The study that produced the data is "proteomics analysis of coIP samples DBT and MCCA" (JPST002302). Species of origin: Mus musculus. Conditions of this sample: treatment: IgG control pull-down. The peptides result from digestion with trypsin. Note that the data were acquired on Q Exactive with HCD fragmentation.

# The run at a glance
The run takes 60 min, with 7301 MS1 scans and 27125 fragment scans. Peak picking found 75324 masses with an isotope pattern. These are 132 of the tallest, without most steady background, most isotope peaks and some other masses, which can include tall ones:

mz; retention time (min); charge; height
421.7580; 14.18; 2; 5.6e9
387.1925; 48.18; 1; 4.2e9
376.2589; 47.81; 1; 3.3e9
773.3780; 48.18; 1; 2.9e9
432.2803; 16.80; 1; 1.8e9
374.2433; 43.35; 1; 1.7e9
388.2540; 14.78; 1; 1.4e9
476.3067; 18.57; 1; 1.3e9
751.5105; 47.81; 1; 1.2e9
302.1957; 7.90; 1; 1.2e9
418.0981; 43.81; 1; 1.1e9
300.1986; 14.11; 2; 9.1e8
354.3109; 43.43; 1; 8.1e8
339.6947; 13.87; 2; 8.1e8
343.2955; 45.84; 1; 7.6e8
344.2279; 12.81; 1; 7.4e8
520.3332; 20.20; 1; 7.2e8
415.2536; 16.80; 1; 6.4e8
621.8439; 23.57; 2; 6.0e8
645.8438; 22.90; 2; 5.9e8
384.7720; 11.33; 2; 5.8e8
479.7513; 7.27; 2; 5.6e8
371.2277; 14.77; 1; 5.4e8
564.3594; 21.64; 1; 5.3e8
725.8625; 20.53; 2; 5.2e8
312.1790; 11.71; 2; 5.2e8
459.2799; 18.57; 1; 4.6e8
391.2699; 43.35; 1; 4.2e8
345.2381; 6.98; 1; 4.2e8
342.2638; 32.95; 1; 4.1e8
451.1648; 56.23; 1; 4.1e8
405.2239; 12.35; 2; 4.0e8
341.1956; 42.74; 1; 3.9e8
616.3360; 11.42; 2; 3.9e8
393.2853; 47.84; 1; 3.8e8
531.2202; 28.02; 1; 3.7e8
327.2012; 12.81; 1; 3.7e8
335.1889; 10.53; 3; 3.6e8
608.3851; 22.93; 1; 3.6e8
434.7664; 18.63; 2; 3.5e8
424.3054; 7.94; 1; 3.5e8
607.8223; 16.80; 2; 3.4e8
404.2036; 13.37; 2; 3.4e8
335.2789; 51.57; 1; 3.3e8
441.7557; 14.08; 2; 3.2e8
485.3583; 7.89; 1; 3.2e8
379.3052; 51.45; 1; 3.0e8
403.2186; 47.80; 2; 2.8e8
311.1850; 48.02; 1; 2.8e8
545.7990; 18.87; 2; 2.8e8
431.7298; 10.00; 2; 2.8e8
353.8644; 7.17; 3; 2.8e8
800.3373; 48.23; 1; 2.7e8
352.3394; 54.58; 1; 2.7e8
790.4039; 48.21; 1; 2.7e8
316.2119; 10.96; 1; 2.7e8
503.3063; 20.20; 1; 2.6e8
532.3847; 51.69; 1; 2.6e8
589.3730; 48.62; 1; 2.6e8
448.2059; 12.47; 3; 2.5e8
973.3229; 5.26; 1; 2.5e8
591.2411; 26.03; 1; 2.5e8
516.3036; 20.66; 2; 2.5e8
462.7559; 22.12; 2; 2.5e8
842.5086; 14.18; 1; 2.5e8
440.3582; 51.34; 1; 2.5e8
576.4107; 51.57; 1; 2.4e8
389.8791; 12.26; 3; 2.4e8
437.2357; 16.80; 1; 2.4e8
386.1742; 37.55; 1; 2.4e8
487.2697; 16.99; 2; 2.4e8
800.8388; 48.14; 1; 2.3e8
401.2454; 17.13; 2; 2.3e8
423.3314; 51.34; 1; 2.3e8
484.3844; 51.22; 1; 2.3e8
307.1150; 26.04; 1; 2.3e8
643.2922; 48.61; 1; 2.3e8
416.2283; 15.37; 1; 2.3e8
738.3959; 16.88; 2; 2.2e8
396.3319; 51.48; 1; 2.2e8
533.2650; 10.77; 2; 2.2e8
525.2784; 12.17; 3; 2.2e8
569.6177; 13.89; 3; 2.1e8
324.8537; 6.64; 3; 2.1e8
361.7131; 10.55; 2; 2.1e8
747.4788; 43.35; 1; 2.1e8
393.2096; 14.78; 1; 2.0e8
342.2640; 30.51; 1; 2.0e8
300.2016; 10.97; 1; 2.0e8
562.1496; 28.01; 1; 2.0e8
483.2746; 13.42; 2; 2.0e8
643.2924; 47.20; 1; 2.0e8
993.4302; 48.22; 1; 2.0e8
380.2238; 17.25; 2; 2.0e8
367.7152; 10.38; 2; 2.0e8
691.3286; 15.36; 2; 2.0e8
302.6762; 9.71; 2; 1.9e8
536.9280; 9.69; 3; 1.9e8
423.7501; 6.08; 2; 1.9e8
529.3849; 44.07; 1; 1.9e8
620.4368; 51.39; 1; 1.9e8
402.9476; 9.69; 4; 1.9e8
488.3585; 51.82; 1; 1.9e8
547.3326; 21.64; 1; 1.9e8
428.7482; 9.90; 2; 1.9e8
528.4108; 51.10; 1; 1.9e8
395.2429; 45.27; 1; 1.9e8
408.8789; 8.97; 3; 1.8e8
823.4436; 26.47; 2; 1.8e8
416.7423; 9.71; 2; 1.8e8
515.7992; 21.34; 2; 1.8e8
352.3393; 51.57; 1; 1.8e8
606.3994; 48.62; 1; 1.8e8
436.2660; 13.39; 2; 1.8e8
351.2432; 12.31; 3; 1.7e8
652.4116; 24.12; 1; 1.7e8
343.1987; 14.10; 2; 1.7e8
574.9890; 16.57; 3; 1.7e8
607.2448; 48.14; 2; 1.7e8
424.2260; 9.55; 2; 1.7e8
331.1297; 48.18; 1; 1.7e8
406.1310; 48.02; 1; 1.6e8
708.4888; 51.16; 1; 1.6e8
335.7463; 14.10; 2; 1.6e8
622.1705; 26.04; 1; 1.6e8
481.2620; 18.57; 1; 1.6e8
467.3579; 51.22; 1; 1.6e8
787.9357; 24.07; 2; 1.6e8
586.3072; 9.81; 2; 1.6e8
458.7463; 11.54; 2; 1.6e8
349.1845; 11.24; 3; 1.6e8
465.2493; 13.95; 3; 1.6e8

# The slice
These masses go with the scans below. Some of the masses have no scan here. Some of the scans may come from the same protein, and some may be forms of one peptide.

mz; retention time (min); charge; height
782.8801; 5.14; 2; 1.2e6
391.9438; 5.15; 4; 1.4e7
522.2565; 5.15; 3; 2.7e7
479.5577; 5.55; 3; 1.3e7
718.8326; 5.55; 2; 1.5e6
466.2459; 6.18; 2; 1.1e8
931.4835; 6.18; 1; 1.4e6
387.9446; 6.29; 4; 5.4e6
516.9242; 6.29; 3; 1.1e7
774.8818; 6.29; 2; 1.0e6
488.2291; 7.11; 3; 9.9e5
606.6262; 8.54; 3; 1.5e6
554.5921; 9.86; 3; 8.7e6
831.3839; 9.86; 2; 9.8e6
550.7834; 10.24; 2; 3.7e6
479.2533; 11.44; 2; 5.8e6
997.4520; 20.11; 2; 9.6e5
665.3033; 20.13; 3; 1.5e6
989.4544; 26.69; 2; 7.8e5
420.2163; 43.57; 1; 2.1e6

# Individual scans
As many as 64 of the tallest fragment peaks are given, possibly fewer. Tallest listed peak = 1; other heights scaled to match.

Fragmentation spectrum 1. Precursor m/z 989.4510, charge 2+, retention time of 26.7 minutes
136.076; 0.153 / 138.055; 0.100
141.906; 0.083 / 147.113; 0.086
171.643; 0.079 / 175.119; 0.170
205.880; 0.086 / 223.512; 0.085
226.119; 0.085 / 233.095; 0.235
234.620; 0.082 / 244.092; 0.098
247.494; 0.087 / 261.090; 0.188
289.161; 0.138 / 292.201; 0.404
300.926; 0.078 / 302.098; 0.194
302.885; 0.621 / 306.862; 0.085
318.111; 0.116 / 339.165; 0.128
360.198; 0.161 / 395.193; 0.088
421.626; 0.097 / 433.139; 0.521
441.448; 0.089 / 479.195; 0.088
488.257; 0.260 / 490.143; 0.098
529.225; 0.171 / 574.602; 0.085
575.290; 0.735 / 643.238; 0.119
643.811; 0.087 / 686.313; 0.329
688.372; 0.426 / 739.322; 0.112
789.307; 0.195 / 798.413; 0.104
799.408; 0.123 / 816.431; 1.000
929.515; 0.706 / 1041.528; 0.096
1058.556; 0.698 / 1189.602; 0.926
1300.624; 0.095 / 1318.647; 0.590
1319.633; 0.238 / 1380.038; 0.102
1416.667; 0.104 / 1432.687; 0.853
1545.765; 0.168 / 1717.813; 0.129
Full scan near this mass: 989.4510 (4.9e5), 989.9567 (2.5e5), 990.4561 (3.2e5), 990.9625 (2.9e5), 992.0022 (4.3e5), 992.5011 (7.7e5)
Proposed peptide: MEGDLNEMEIQLSQANR
Certainty: very high
Runners-up: n/a
Assignments: 175.119 [y1] | 233.095 [a2] | 244.092 [internal NE] | 261.090 [b2] | 289.161 [y2] | 302.098 [internal EGD] | 318.111 [b3] | 360.198 [y3] | 433.139 [b4] | 488.257 [y4] | 575.290 [y5] | 643.238 [b6-NH3] | 688.372 [y6] | 789.307 [b7] | 799.408 [y7-NH3] | 816.431 [y7] | 929.515 [y8] | 1041.528 [y9-NH3] | 1058.556 [y9] | 1189.602 [y10] | 1300.624 [y11-H2O] | 1318.647 [y11] | 1432.687 [y12] | 1545.765 [y13] | 1717.813 [y15]

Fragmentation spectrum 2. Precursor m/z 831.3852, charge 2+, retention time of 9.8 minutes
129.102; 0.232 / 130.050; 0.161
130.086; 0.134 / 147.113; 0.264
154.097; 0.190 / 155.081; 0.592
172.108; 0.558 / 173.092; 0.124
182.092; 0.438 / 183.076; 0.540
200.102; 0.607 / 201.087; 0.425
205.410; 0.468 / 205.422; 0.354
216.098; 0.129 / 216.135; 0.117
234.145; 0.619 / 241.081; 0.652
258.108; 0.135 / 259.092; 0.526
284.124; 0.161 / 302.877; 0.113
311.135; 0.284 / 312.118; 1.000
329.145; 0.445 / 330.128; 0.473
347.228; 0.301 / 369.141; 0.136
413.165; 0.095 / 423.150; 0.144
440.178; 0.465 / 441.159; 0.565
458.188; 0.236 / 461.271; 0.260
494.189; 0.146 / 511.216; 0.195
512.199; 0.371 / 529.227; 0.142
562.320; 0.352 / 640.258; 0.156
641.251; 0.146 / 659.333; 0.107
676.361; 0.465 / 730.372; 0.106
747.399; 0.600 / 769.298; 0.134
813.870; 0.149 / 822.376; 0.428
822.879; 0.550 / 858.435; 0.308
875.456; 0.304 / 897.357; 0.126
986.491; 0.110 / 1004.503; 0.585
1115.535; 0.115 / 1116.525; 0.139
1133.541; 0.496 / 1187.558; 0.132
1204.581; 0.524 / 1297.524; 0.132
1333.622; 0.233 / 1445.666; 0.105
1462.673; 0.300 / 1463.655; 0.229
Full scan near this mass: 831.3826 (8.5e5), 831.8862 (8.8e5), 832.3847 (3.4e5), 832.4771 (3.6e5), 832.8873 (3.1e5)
Proposed peptide: QAEEAEEQANTNLSK
Certainty: very high
Runners-up: n/a
Assignments: 129.102 [y1-H2O] | 130.086 [y1-NH3] | 147.113 [y1] | 172.108 [a2] | 173.092 [internal AE-CO] | 182.092 [b2-H2O] | 183.076 [b2-NH3] | 200.102 [b2] | 201.087 [internal AE] | 216.098 [internal NT] | 216.135 [y2-H2O] | 234.145 [y2] | 241.081 [internal EE-H2O] | 258.108 [internal EQ] | 259.092 [internal EE] | 311.135 [b3-H2O] | 312.118 [b3-NH3] | 329.145 [b3] | 330.128 [internal AEE] | 347.228 [y3] | 440.178 [b4-H2O] | 441.159 [b4-NH3] | 458.188 [b4] | 461.271 [y4] | 511.216 [b5-H2O] | 512.199 [b5-NH3] | 529.227 [b5] | 562.320 [y5] | 640.258 [b6-H2O] | 659.333 [y6-NH3] | 676.361 [y6] | 730.372 [y7-NH3] | 747.399 [y7] | 769.298 [b7-H2O] | 822.376 [prec-H2O++] | 822.879 [prec-H2O++ M+1] | 858.435 [y8-NH3] | 875.456 [y8] | 897.357 [b8-H2O] | 986.491 [y9-H2O] | 1004.503 [y9] | 1115.535 [y10-H2O] | 1116.525 [y10-NH3] | 1133.541 [y10] | 1187.558 [y11-NH3] | 1204.581 [y11] | 1297.524 [b12-H2O] | 1333.622 [y12] | 1462.673 [y13]

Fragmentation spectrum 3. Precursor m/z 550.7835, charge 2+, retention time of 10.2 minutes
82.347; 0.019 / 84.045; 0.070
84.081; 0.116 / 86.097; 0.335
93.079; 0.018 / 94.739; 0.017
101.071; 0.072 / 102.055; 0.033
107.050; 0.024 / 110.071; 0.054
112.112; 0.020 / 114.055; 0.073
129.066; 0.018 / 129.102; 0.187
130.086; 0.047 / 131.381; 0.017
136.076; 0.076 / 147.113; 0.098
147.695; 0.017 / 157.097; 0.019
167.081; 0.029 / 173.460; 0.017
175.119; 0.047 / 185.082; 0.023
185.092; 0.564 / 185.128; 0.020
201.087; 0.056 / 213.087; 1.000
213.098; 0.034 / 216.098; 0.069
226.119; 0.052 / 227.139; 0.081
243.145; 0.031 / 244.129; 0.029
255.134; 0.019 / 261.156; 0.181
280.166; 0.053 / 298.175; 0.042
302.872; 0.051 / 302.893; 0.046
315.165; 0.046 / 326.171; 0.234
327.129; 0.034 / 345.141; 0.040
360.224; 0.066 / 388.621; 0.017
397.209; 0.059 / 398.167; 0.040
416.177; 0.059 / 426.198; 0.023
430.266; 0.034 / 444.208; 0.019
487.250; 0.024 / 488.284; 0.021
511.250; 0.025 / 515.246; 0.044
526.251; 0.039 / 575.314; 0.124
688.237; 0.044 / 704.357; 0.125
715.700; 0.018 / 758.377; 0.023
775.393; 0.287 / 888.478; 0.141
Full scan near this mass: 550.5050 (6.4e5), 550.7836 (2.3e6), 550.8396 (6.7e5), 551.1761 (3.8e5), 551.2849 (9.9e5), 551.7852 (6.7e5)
Proposed peptide: (+26)-ADIAESQVNK
Certainty: high
Runners-up: n/a
Assignments: 84.045 [imm. E-H2O] | 84.081 [imm. K-NH3] | 86.097 [imm. L/I] | 101.071 [imm. Q] | 102.055 [imm. E] | 129.102 [y1-H2O] | 130.086 [y1-NH3] | 147.113 [y1] | 185.092 [a2] | 185.128 [internal IA] | 201.087 [internal AE] | 213.087 [b2] | 216.098 [internal SQ] | 243.145 [y2-H2O] | 244.129 [y2-NH3] | 261.156 [y2] | 298.175 [a3] | 315.165 [internal SQV] | 326.171 [b3] | 327.129 [internal ESQ-H2O] | 345.141 [internal ESQ] | 360.224 [y3] | 397.209 [b4] | 416.177 [internal AESQ] | 444.208 [internal ESQV] | 488.284 [y4] | 526.251 [b5] | 575.314 [y5] | 704.357 [y6] | 775.393 [y7] | 888.478 [y8]

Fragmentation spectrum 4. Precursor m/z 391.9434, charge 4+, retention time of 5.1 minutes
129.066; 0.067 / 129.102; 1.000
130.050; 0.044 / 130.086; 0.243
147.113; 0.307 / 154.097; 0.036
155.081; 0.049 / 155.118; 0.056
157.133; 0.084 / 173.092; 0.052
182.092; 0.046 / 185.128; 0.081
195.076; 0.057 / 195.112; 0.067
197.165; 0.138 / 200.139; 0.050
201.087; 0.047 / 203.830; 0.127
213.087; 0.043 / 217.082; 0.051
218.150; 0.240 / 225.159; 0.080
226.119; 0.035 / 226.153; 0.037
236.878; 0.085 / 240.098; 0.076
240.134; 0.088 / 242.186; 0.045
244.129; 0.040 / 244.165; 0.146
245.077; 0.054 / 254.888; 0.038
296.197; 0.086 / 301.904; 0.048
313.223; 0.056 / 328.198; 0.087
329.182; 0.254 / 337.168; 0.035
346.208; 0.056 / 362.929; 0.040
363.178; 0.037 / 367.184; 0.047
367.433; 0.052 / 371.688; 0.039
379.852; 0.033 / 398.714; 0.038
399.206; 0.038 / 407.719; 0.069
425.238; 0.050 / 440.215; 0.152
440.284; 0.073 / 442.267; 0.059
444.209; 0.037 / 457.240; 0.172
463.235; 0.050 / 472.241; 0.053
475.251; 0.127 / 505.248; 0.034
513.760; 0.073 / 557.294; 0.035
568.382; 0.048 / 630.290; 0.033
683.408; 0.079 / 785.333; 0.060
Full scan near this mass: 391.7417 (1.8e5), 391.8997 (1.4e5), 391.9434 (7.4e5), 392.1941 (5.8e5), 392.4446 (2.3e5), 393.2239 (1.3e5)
Proposed peptide: KLAEKDEEM(ox)EQAK
Certainty: very high
Runners-up: n/a
Assignments: 129.102 [y1-H2O] | 130.086 [y1-NH3] | 147.113 [y1] | 200.139 [y2-H2O] | 218.150 [y2] | 225.159 [b2-NH3] | 242.186 [b2] | 296.197 [b3-NH3] | 313.223 [b3] | 328.198 [y3-H2O] | 329.182 [y3-NH3] | 346.208 [y3] | 398.714 [b7-H2O++] | 399.206 [b7-NH3++] | 407.719 [b7++] | 425.238 [b4-NH3] | 442.267 [b4] | 444.209 [internal AEKD] | 457.240 [y4-H2O] | 463.235 [b8-H2O++] | 472.241 [b8++] | 475.251 [y4]

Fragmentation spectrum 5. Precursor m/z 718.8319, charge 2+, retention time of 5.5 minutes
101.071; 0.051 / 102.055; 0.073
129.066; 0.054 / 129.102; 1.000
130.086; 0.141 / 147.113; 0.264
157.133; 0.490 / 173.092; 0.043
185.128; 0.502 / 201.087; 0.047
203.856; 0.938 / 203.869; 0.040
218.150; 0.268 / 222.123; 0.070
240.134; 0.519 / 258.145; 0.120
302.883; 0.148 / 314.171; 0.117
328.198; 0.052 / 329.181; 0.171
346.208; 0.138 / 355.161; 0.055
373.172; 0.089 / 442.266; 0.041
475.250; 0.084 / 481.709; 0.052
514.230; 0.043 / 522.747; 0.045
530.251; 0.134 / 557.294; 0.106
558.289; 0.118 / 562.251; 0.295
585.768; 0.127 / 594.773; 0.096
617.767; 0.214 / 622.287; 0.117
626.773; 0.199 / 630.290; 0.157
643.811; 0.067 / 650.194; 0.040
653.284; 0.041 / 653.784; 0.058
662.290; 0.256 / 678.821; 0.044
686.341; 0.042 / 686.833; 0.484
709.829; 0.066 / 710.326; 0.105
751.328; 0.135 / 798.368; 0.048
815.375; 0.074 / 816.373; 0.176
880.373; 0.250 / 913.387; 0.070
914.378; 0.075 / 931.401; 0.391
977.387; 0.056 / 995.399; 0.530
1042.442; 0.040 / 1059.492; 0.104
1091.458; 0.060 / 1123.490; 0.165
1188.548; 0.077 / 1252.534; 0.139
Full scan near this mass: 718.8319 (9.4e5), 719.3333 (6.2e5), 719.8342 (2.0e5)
Compared with scan 4, the neutral mass is about 128.10 Da lighter. Recurring here: that scan's y1, y2, y3 and y4. Moved by the same mass: that scan's b3 to 185.128 (b2 here), b4 to 314.171 (b3 here).
Proposed peptide: LAEKDEEM(ox)EQAK
Certainty: very high
Runners-up: n/a
Assignments: 101.071 [imm. Q] | 102.055 [imm. E] | 129.102 [y1-H2O] | 130.086 [y1-NH3] | 147.113 [y1] | 157.133 [a2] | 173.092 [internal AE-CO] | 185.128 [b2] | 201.087 [internal AE] | 218.150 [y2] | 240.134 [internal EK-H2O] | 258.145 [internal EK] | 314.171 [b3] | 328.198 [y3-H2O] | 329.181 [y3-NH3] | 346.208 [y3] | 355.161 [internal EKD-H2O] | 373.172 [internal EKD] | 442.266 [b4] | 475.250 [y4] | 481.709 [b8++] | 530.251 [y9-CH4SO++] | 557.294 [b5] | 558.289 [y5-CH4SO] | 562.251 [y9++] | 594.773 [y10-CH4SO++] | 617.767 [y10-H2O++] | 622.287 [y5] | 626.773 [y10++] | 630.290 [y11-CH4SO++] | 653.284 [y11-H2O++] | 653.784 [y11-H2O++ M+1] | 662.290 [y11++] | 686.341 [b6] | 686.833 [prec-CH4SO++] | 709.829 [prec-H2O++] | 710.326 [prec-NH3++] | 751.328 [y6] | 815.375 [b7] | 816.373 [y7-CH4SO] | 880.373 [y7] | 931.401 [y8-CH4SO] | 977.387 [y8-H2O] | 995.399 [y8] | 1059.492 [y9-CH4SO] | 1091.458 [b9] | 1123.490 [y9] | 1252.534 [y10]

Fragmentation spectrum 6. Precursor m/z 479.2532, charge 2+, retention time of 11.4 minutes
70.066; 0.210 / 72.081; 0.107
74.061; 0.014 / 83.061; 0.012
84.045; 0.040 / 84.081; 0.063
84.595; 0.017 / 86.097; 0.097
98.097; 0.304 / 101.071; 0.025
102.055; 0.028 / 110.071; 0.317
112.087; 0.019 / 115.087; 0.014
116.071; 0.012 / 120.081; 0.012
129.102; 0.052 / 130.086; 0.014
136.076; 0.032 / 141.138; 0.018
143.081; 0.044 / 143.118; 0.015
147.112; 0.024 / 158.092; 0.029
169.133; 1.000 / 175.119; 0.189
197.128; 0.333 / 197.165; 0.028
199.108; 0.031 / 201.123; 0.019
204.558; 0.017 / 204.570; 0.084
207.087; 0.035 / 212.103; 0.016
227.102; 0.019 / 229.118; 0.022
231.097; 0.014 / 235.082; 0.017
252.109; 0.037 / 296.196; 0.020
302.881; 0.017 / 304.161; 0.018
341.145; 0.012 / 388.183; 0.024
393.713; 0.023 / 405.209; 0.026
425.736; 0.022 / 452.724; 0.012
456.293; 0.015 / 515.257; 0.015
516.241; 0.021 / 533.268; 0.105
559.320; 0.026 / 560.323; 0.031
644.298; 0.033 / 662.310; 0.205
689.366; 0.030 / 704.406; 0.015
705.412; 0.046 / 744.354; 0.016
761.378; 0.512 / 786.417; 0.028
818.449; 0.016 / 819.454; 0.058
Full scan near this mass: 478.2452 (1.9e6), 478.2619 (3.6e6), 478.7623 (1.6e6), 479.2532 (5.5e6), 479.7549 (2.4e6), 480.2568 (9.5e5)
Proposed peptide: (+26)-AVVEQTER
Certainty: high
Runners-up: n/a
Assignments: 70.066 [a1] | 72.081 [imm. V] | 74.061 [imm. T] | 84.045 [imm. E-H2O] | 101.071 [imm. Q] | 102.055 [imm. E] | 112.087 [imm. R-NH3] | 158.092 [y1-NH3] | 169.133 [a2] | 175.119 [y1] | 197.128 [b2] | 201.123 [internal VE-CO] | 229.118 [internal VE] | 231.097 [internal TE] | 296.196 [b3] | 304.161 [y2] | 388.183 [y3-NH3] | 405.209 [y3] | 515.257 [y4-H2O] | 516.241 [y4-NH3] | 533.268 [y4] | 644.298 [y5-H2O] | 662.310 [y5] | 744.354 [y6-NH3] | 761.378 [y6]

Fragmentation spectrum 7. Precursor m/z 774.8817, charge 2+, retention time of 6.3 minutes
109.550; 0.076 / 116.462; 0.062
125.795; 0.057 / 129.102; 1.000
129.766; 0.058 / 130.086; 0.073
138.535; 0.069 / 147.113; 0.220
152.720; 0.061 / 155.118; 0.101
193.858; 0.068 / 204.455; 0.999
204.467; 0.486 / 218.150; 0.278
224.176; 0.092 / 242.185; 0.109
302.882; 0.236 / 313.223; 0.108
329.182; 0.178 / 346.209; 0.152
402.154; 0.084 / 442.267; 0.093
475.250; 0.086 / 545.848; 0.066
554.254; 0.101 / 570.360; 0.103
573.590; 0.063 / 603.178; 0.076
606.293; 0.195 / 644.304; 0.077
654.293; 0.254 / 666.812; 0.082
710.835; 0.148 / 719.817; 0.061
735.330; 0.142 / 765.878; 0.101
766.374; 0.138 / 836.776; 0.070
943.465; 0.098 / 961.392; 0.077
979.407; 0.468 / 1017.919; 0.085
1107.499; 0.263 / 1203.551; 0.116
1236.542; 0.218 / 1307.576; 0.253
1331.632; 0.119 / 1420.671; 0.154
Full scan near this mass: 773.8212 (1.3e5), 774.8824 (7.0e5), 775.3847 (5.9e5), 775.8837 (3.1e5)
Against scan 4, the neutral mass is about 16.00 Da lighter. Shared peaks include scan 4's b2, b3, b4, y1, y2, y3 and y4.
Proposed peptide: KLAEKDEEMEQAK
Certainty: very high
Runners-up: n/a
Assignments: 129.102 [y1-H2O] | 130.086 [y1-NH3] | 147.113 [y1] | 218.150 [y2] | 224.176 [b2-H2O] | 242.185 [b2] | 313.223 [b3] | 329.182 [y3-NH3] | 346.209 [y3] | 442.267 [b4] | 475.250 [y4] | 554.254 [y9++] | 570.360 [b5] | 606.293 [y5] | 654.293 [y11++] | 710.835 [y12++] | 735.330 [y6] | 765.878 [prec-H2O++] | 766.374 [prec-NH3++] | 943.465 [b8] | 961.392 [y8-H2O] | 979.407 [y8] | 1107.499 [y9] | 1203.551 [b10] | 1236.542 [y10] | 1307.576 [y11] | 1420.671 [y12]

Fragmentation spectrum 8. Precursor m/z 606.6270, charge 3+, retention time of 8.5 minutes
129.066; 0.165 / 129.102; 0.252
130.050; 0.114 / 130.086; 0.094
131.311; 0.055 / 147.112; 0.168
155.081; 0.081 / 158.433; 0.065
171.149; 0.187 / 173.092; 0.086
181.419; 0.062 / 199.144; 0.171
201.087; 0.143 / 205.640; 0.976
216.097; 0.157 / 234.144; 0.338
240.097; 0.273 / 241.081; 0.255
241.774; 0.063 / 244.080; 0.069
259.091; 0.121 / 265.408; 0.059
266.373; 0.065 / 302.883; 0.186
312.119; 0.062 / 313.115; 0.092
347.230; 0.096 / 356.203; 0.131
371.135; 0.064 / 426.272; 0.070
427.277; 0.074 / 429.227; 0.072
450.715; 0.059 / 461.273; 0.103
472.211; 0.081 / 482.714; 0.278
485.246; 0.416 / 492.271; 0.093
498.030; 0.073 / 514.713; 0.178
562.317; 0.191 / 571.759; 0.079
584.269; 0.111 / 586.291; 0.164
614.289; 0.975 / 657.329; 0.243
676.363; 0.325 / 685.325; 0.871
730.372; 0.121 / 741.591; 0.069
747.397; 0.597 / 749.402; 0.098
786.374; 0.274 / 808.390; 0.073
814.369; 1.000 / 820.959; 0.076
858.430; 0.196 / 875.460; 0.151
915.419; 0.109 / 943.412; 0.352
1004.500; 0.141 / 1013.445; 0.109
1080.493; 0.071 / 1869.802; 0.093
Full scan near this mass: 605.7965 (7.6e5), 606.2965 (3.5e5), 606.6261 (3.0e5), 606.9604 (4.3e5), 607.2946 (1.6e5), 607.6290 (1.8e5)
Compared with scan 2, this peptide measures about 156.10 Da heavier. Recurring here: scan 2's y2, y3, y4, y5, y6, y7, y8 and y9. Moved by the same mass: scan 2's b2 to 356.203 (b3 here), b3 to 485.246 (b4 here), b4 to 614.289 (b5 here), b5 to 685.325 (b6 here).
Proposed peptide: RQAEEAEEQANTNLSK
Certainty: very high
Runners-up: n/a
Assignments: 129.102 [y1-H2O] | 130.086 [y1-NH3] | 147.112 [y1] | 173.092 [internal AE-CO] | 201.087 [internal AE] | 216.097 [internal NT] | 234.144 [y2] | 241.081 [internal EE-H2O] | 259.091 [internal EE] | 347.230 [y3] | 356.203 [b3] | 429.227 [y8-H2O++] | 461.273 [y4] | 472.211 [b8++] | 485.246 [b4] | 562.317 [y5] | 571.759 [b10++] | 586.291 [a5] | 614.289 [b5] | 657.329 [a6] | 676.363 [y6] | 685.325 [b6] | 730.372 [y7-NH3] | 747.397 [y7] | 786.374 [a7] | 814.369 [b7] | 858.430 [y8-NH3] | 875.460 [y8] | 915.419 [a8] | 943.412 [b8] | 1004.500 [y9]

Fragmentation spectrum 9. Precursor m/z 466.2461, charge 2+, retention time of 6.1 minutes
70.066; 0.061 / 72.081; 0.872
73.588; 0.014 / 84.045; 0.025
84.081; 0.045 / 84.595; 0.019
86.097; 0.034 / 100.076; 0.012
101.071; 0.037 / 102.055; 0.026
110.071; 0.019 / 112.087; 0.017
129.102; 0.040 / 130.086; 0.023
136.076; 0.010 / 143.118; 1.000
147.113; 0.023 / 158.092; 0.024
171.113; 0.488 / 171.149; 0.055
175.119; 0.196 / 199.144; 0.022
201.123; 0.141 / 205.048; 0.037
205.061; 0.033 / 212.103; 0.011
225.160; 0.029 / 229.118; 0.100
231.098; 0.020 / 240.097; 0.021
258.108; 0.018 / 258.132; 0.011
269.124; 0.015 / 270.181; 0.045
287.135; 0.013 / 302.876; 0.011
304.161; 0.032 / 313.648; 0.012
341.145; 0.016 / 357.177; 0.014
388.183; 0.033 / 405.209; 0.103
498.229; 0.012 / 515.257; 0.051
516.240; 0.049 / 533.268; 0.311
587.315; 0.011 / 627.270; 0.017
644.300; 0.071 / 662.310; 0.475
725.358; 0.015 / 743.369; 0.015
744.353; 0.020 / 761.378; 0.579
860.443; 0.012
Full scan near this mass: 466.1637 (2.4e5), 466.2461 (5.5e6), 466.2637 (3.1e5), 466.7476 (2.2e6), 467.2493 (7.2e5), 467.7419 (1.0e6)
Relative to scan 6, this peptide measures about 26.01 Da lighter. Recurring here: scan 6's y1, y2, y3, y4, y5 and y6. Moved by the same mass: scan 6's b2 to 171.113, b3 to 270.181.
Proposed peptide: AVVEQTER
Certainty: very high
Runners-up: n/a
Assignments: 72.081 [imm. V] | 84.045 [imm. E-H2O] | 101.071 [imm. Q] | 102.055 [imm. E] | 112.087 [imm. R-NH3] | 143.118 [a2] | 158.092 [y1-NH3] | 171.113 [b2] | 171.149 [internal VV-CO] | 175.119 [y1] | 199.144 [internal VV] | 201.123 [internal VE-CO] | 229.118 [internal VE] | 231.098 [internal TE] | 240.097 [internal EQ-H2O] | 258.108 [internal EQ] | 258.132 [y4-H2O++] | 270.181 [b3] | 287.135 [y2-NH3] | 304.161 [y2] | 357.177 [internal VEQ] | 388.183 [y3-NH3] | 405.209 [y3] | 515.257 [y4-H2O] | 516.240 [y4-NH3] | 533.268 [y4] | 644.300 [y5-H2O] | 662.310 [y5] | 743.369 [y6-H2O] | 744.353 [y6-NH3] | 761.378 [y6] | 860.443 [y7]

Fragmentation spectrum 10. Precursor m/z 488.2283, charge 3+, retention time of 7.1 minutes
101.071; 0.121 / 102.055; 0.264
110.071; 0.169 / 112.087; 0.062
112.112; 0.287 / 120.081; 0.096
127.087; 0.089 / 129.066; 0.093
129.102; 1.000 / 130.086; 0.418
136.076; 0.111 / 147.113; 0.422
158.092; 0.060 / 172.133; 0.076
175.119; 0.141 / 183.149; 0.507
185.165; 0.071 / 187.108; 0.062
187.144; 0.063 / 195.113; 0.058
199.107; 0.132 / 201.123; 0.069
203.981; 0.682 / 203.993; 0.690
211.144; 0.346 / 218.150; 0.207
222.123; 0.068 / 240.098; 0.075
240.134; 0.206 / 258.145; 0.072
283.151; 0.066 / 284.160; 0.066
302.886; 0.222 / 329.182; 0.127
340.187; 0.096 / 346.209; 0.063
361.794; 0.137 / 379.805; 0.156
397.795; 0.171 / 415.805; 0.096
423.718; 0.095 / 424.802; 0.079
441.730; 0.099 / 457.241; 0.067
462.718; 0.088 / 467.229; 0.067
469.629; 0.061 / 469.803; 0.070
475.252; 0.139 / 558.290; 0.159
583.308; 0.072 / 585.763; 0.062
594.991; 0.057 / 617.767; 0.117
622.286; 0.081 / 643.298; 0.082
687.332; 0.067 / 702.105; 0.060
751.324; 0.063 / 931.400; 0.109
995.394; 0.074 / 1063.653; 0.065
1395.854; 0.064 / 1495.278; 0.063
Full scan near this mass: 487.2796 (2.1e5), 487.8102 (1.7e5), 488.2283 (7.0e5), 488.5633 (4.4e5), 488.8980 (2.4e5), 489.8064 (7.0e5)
Relative to scan 5, this peptide measures about 26.01 Da heavier. The peaks in common include that scan's y1, y2, y3, y4, y5, y6 and y8. Moved by the same mass: that scan's b2 to 211.144, b3 to 340.187, b5 to 583.308.
Proposed peptide: (+26)-LAEKDEEM(ox)EQAK
Certainty: high
Runners-up: n/a
Assignments: 101.071 [imm. Q] | 102.055 [imm. E] | 112.112 [a1] | 129.102 [y1-H2O] | 130.086 [y1-NH3] | 147.113 [y1] | 183.149 [a2] | 201.123 [y2-NH3] | 211.144 [b2] | 218.150 [y2] | 283.151 [b5-H2O++] | 329.182 [y3-NH3] | 340.187 [b3] | 346.209 [y3] | 457.241 [y4-H2O] | 475.252 [y4] | 558.290 [y5-CH4SO] | 583.308 [b5] | 617.767 [y10-H2O++] | 622.286 [y5] | 687.332 [y6-CH4SO] | 751.324 [y6] | 931.400 [y8-CH4SO] | 995.394 [y8]

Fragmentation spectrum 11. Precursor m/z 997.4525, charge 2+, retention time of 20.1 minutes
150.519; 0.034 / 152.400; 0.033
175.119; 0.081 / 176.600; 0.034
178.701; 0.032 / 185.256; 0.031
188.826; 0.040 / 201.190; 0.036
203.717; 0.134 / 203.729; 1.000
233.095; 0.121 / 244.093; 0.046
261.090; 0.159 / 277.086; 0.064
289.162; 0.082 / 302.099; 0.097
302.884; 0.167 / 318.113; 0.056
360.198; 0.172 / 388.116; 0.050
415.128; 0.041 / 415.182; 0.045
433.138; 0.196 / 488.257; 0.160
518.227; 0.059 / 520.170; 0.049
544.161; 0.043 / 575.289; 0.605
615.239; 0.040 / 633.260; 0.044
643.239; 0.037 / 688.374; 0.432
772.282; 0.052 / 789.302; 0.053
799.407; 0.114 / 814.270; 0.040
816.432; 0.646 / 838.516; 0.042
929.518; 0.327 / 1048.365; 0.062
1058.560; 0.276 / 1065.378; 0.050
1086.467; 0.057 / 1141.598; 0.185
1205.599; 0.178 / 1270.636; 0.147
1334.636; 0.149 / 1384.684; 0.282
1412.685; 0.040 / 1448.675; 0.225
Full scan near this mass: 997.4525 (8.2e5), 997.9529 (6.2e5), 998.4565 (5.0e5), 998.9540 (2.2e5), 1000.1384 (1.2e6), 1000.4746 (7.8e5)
Relative to scan 1, this peptide measures about 16.00 Da heavier. The peaks in common include that scan's y2, y3, y4, y5, y6, y7, y8 and y9. Moved by the same mass: that scan's y10 to 1205.599, y11 to 1334.636, y12 to 1448.675.
Proposed peptide: MEGDLNEM(ox)EIQLSQANR
Certainty: very high
Runners-up: n/a
Assignments: 175.119 [y1] | 233.095 [a2] | 244.093 [internal NE] | 261.090 [b2] | 277.086 [internal EM(ox)] | 289.162 [y2] | 302.099 [internal EGD] | 318.113 [b3] | 360.198 [y3] | 415.128 [b4-H2O] | 415.182 [internal EGDL] | 433.138 [b4] | 488.257 [y4] | 518.227 [internal M(ox)EIQ] | 520.170 [internal NEM(ox)E] | 575.289 [y5] | 643.239 [b6-NH3] | 688.374 [y6] | 772.282 [b7-NH3] | 789.302 [b7] | 799.407 [y7-NH3] | 816.432 [y7] | 929.518 [y8] | 1048.365 [b9-NH3] | 1058.560 [y9] | 1065.378 [b9] | 1141.598 [y10-CH4SO] | 1205.599 [y10] | 1270.636 [y11-CH4SO] | 1334.636 [y11] | 1384.684 [y12-CH4SO] | 1448.675 [y12]

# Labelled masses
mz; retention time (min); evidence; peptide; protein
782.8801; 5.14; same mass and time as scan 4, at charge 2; KLAEKDEEM(ox)EQAK; Myh6 (or a close relative)
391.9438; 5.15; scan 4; KLAEKDEEM(ox)EQAK; Myh6 (or a close relative)
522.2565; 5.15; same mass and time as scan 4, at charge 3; KLAEKDEEM(ox)EQAK; Myh6 (or a close relative)
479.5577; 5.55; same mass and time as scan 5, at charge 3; LAEKDEEM(ox)EQAK; Myh6 (or a close relative)
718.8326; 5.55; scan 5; LAEKDEEM(ox)EQAK; Myh6 (or a close relative)
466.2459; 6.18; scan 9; AVVEQTER; Myh6 (or a close relative)
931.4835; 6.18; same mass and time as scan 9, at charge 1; AVVEQTER; Myh6 (or a close relative)
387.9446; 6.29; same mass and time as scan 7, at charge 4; KLAEKDEEMEQAK; Myh6 (or a close relative)
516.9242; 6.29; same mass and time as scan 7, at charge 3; KLAEKDEEMEQAK; Myh6 (or a close relative)
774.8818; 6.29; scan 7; KLAEKDEEMEQAK; Myh6 (or a close relative)
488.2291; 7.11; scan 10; (+26)-LAEKDEEM(ox)EQAK; Myh6 (or a close relative)
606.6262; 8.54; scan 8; RQAEEAEEQANTNLSK; Myh6 (or a close relative)
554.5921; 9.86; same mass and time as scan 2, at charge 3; QAEEAEEQANTNLSK; Myh6 (or a close relative)
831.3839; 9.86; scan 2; QAEEAEEQANTNLSK; Myh6 (or a close relative)
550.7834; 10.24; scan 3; (+26)-ADIAESQVNK; Myh6 (or a close relative)
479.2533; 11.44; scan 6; (+26)-AVVEQTER; Myh6 (or a close relative)
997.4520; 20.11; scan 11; MEGDLNEM(ox)EIQLSQANR; Myh6
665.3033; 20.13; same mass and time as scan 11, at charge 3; MEGDLNEM(ox)EIQLSQANR; Myh6
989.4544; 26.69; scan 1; MEGDLNEMEIQLSQANR; Myh6
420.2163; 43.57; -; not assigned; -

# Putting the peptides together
- Scans 1, 2, 3, 4, 5, 6, 7, 8, 9, 10 and 11: 7 peptides of Myosin-6 (Myh6, Q02566). These scans cover residues 1577-1589, 1620-1636, 1692-1699, 1882-1897 and 1912-1921 of its 1938 residues. 6 of the peptides could also come from a close relative.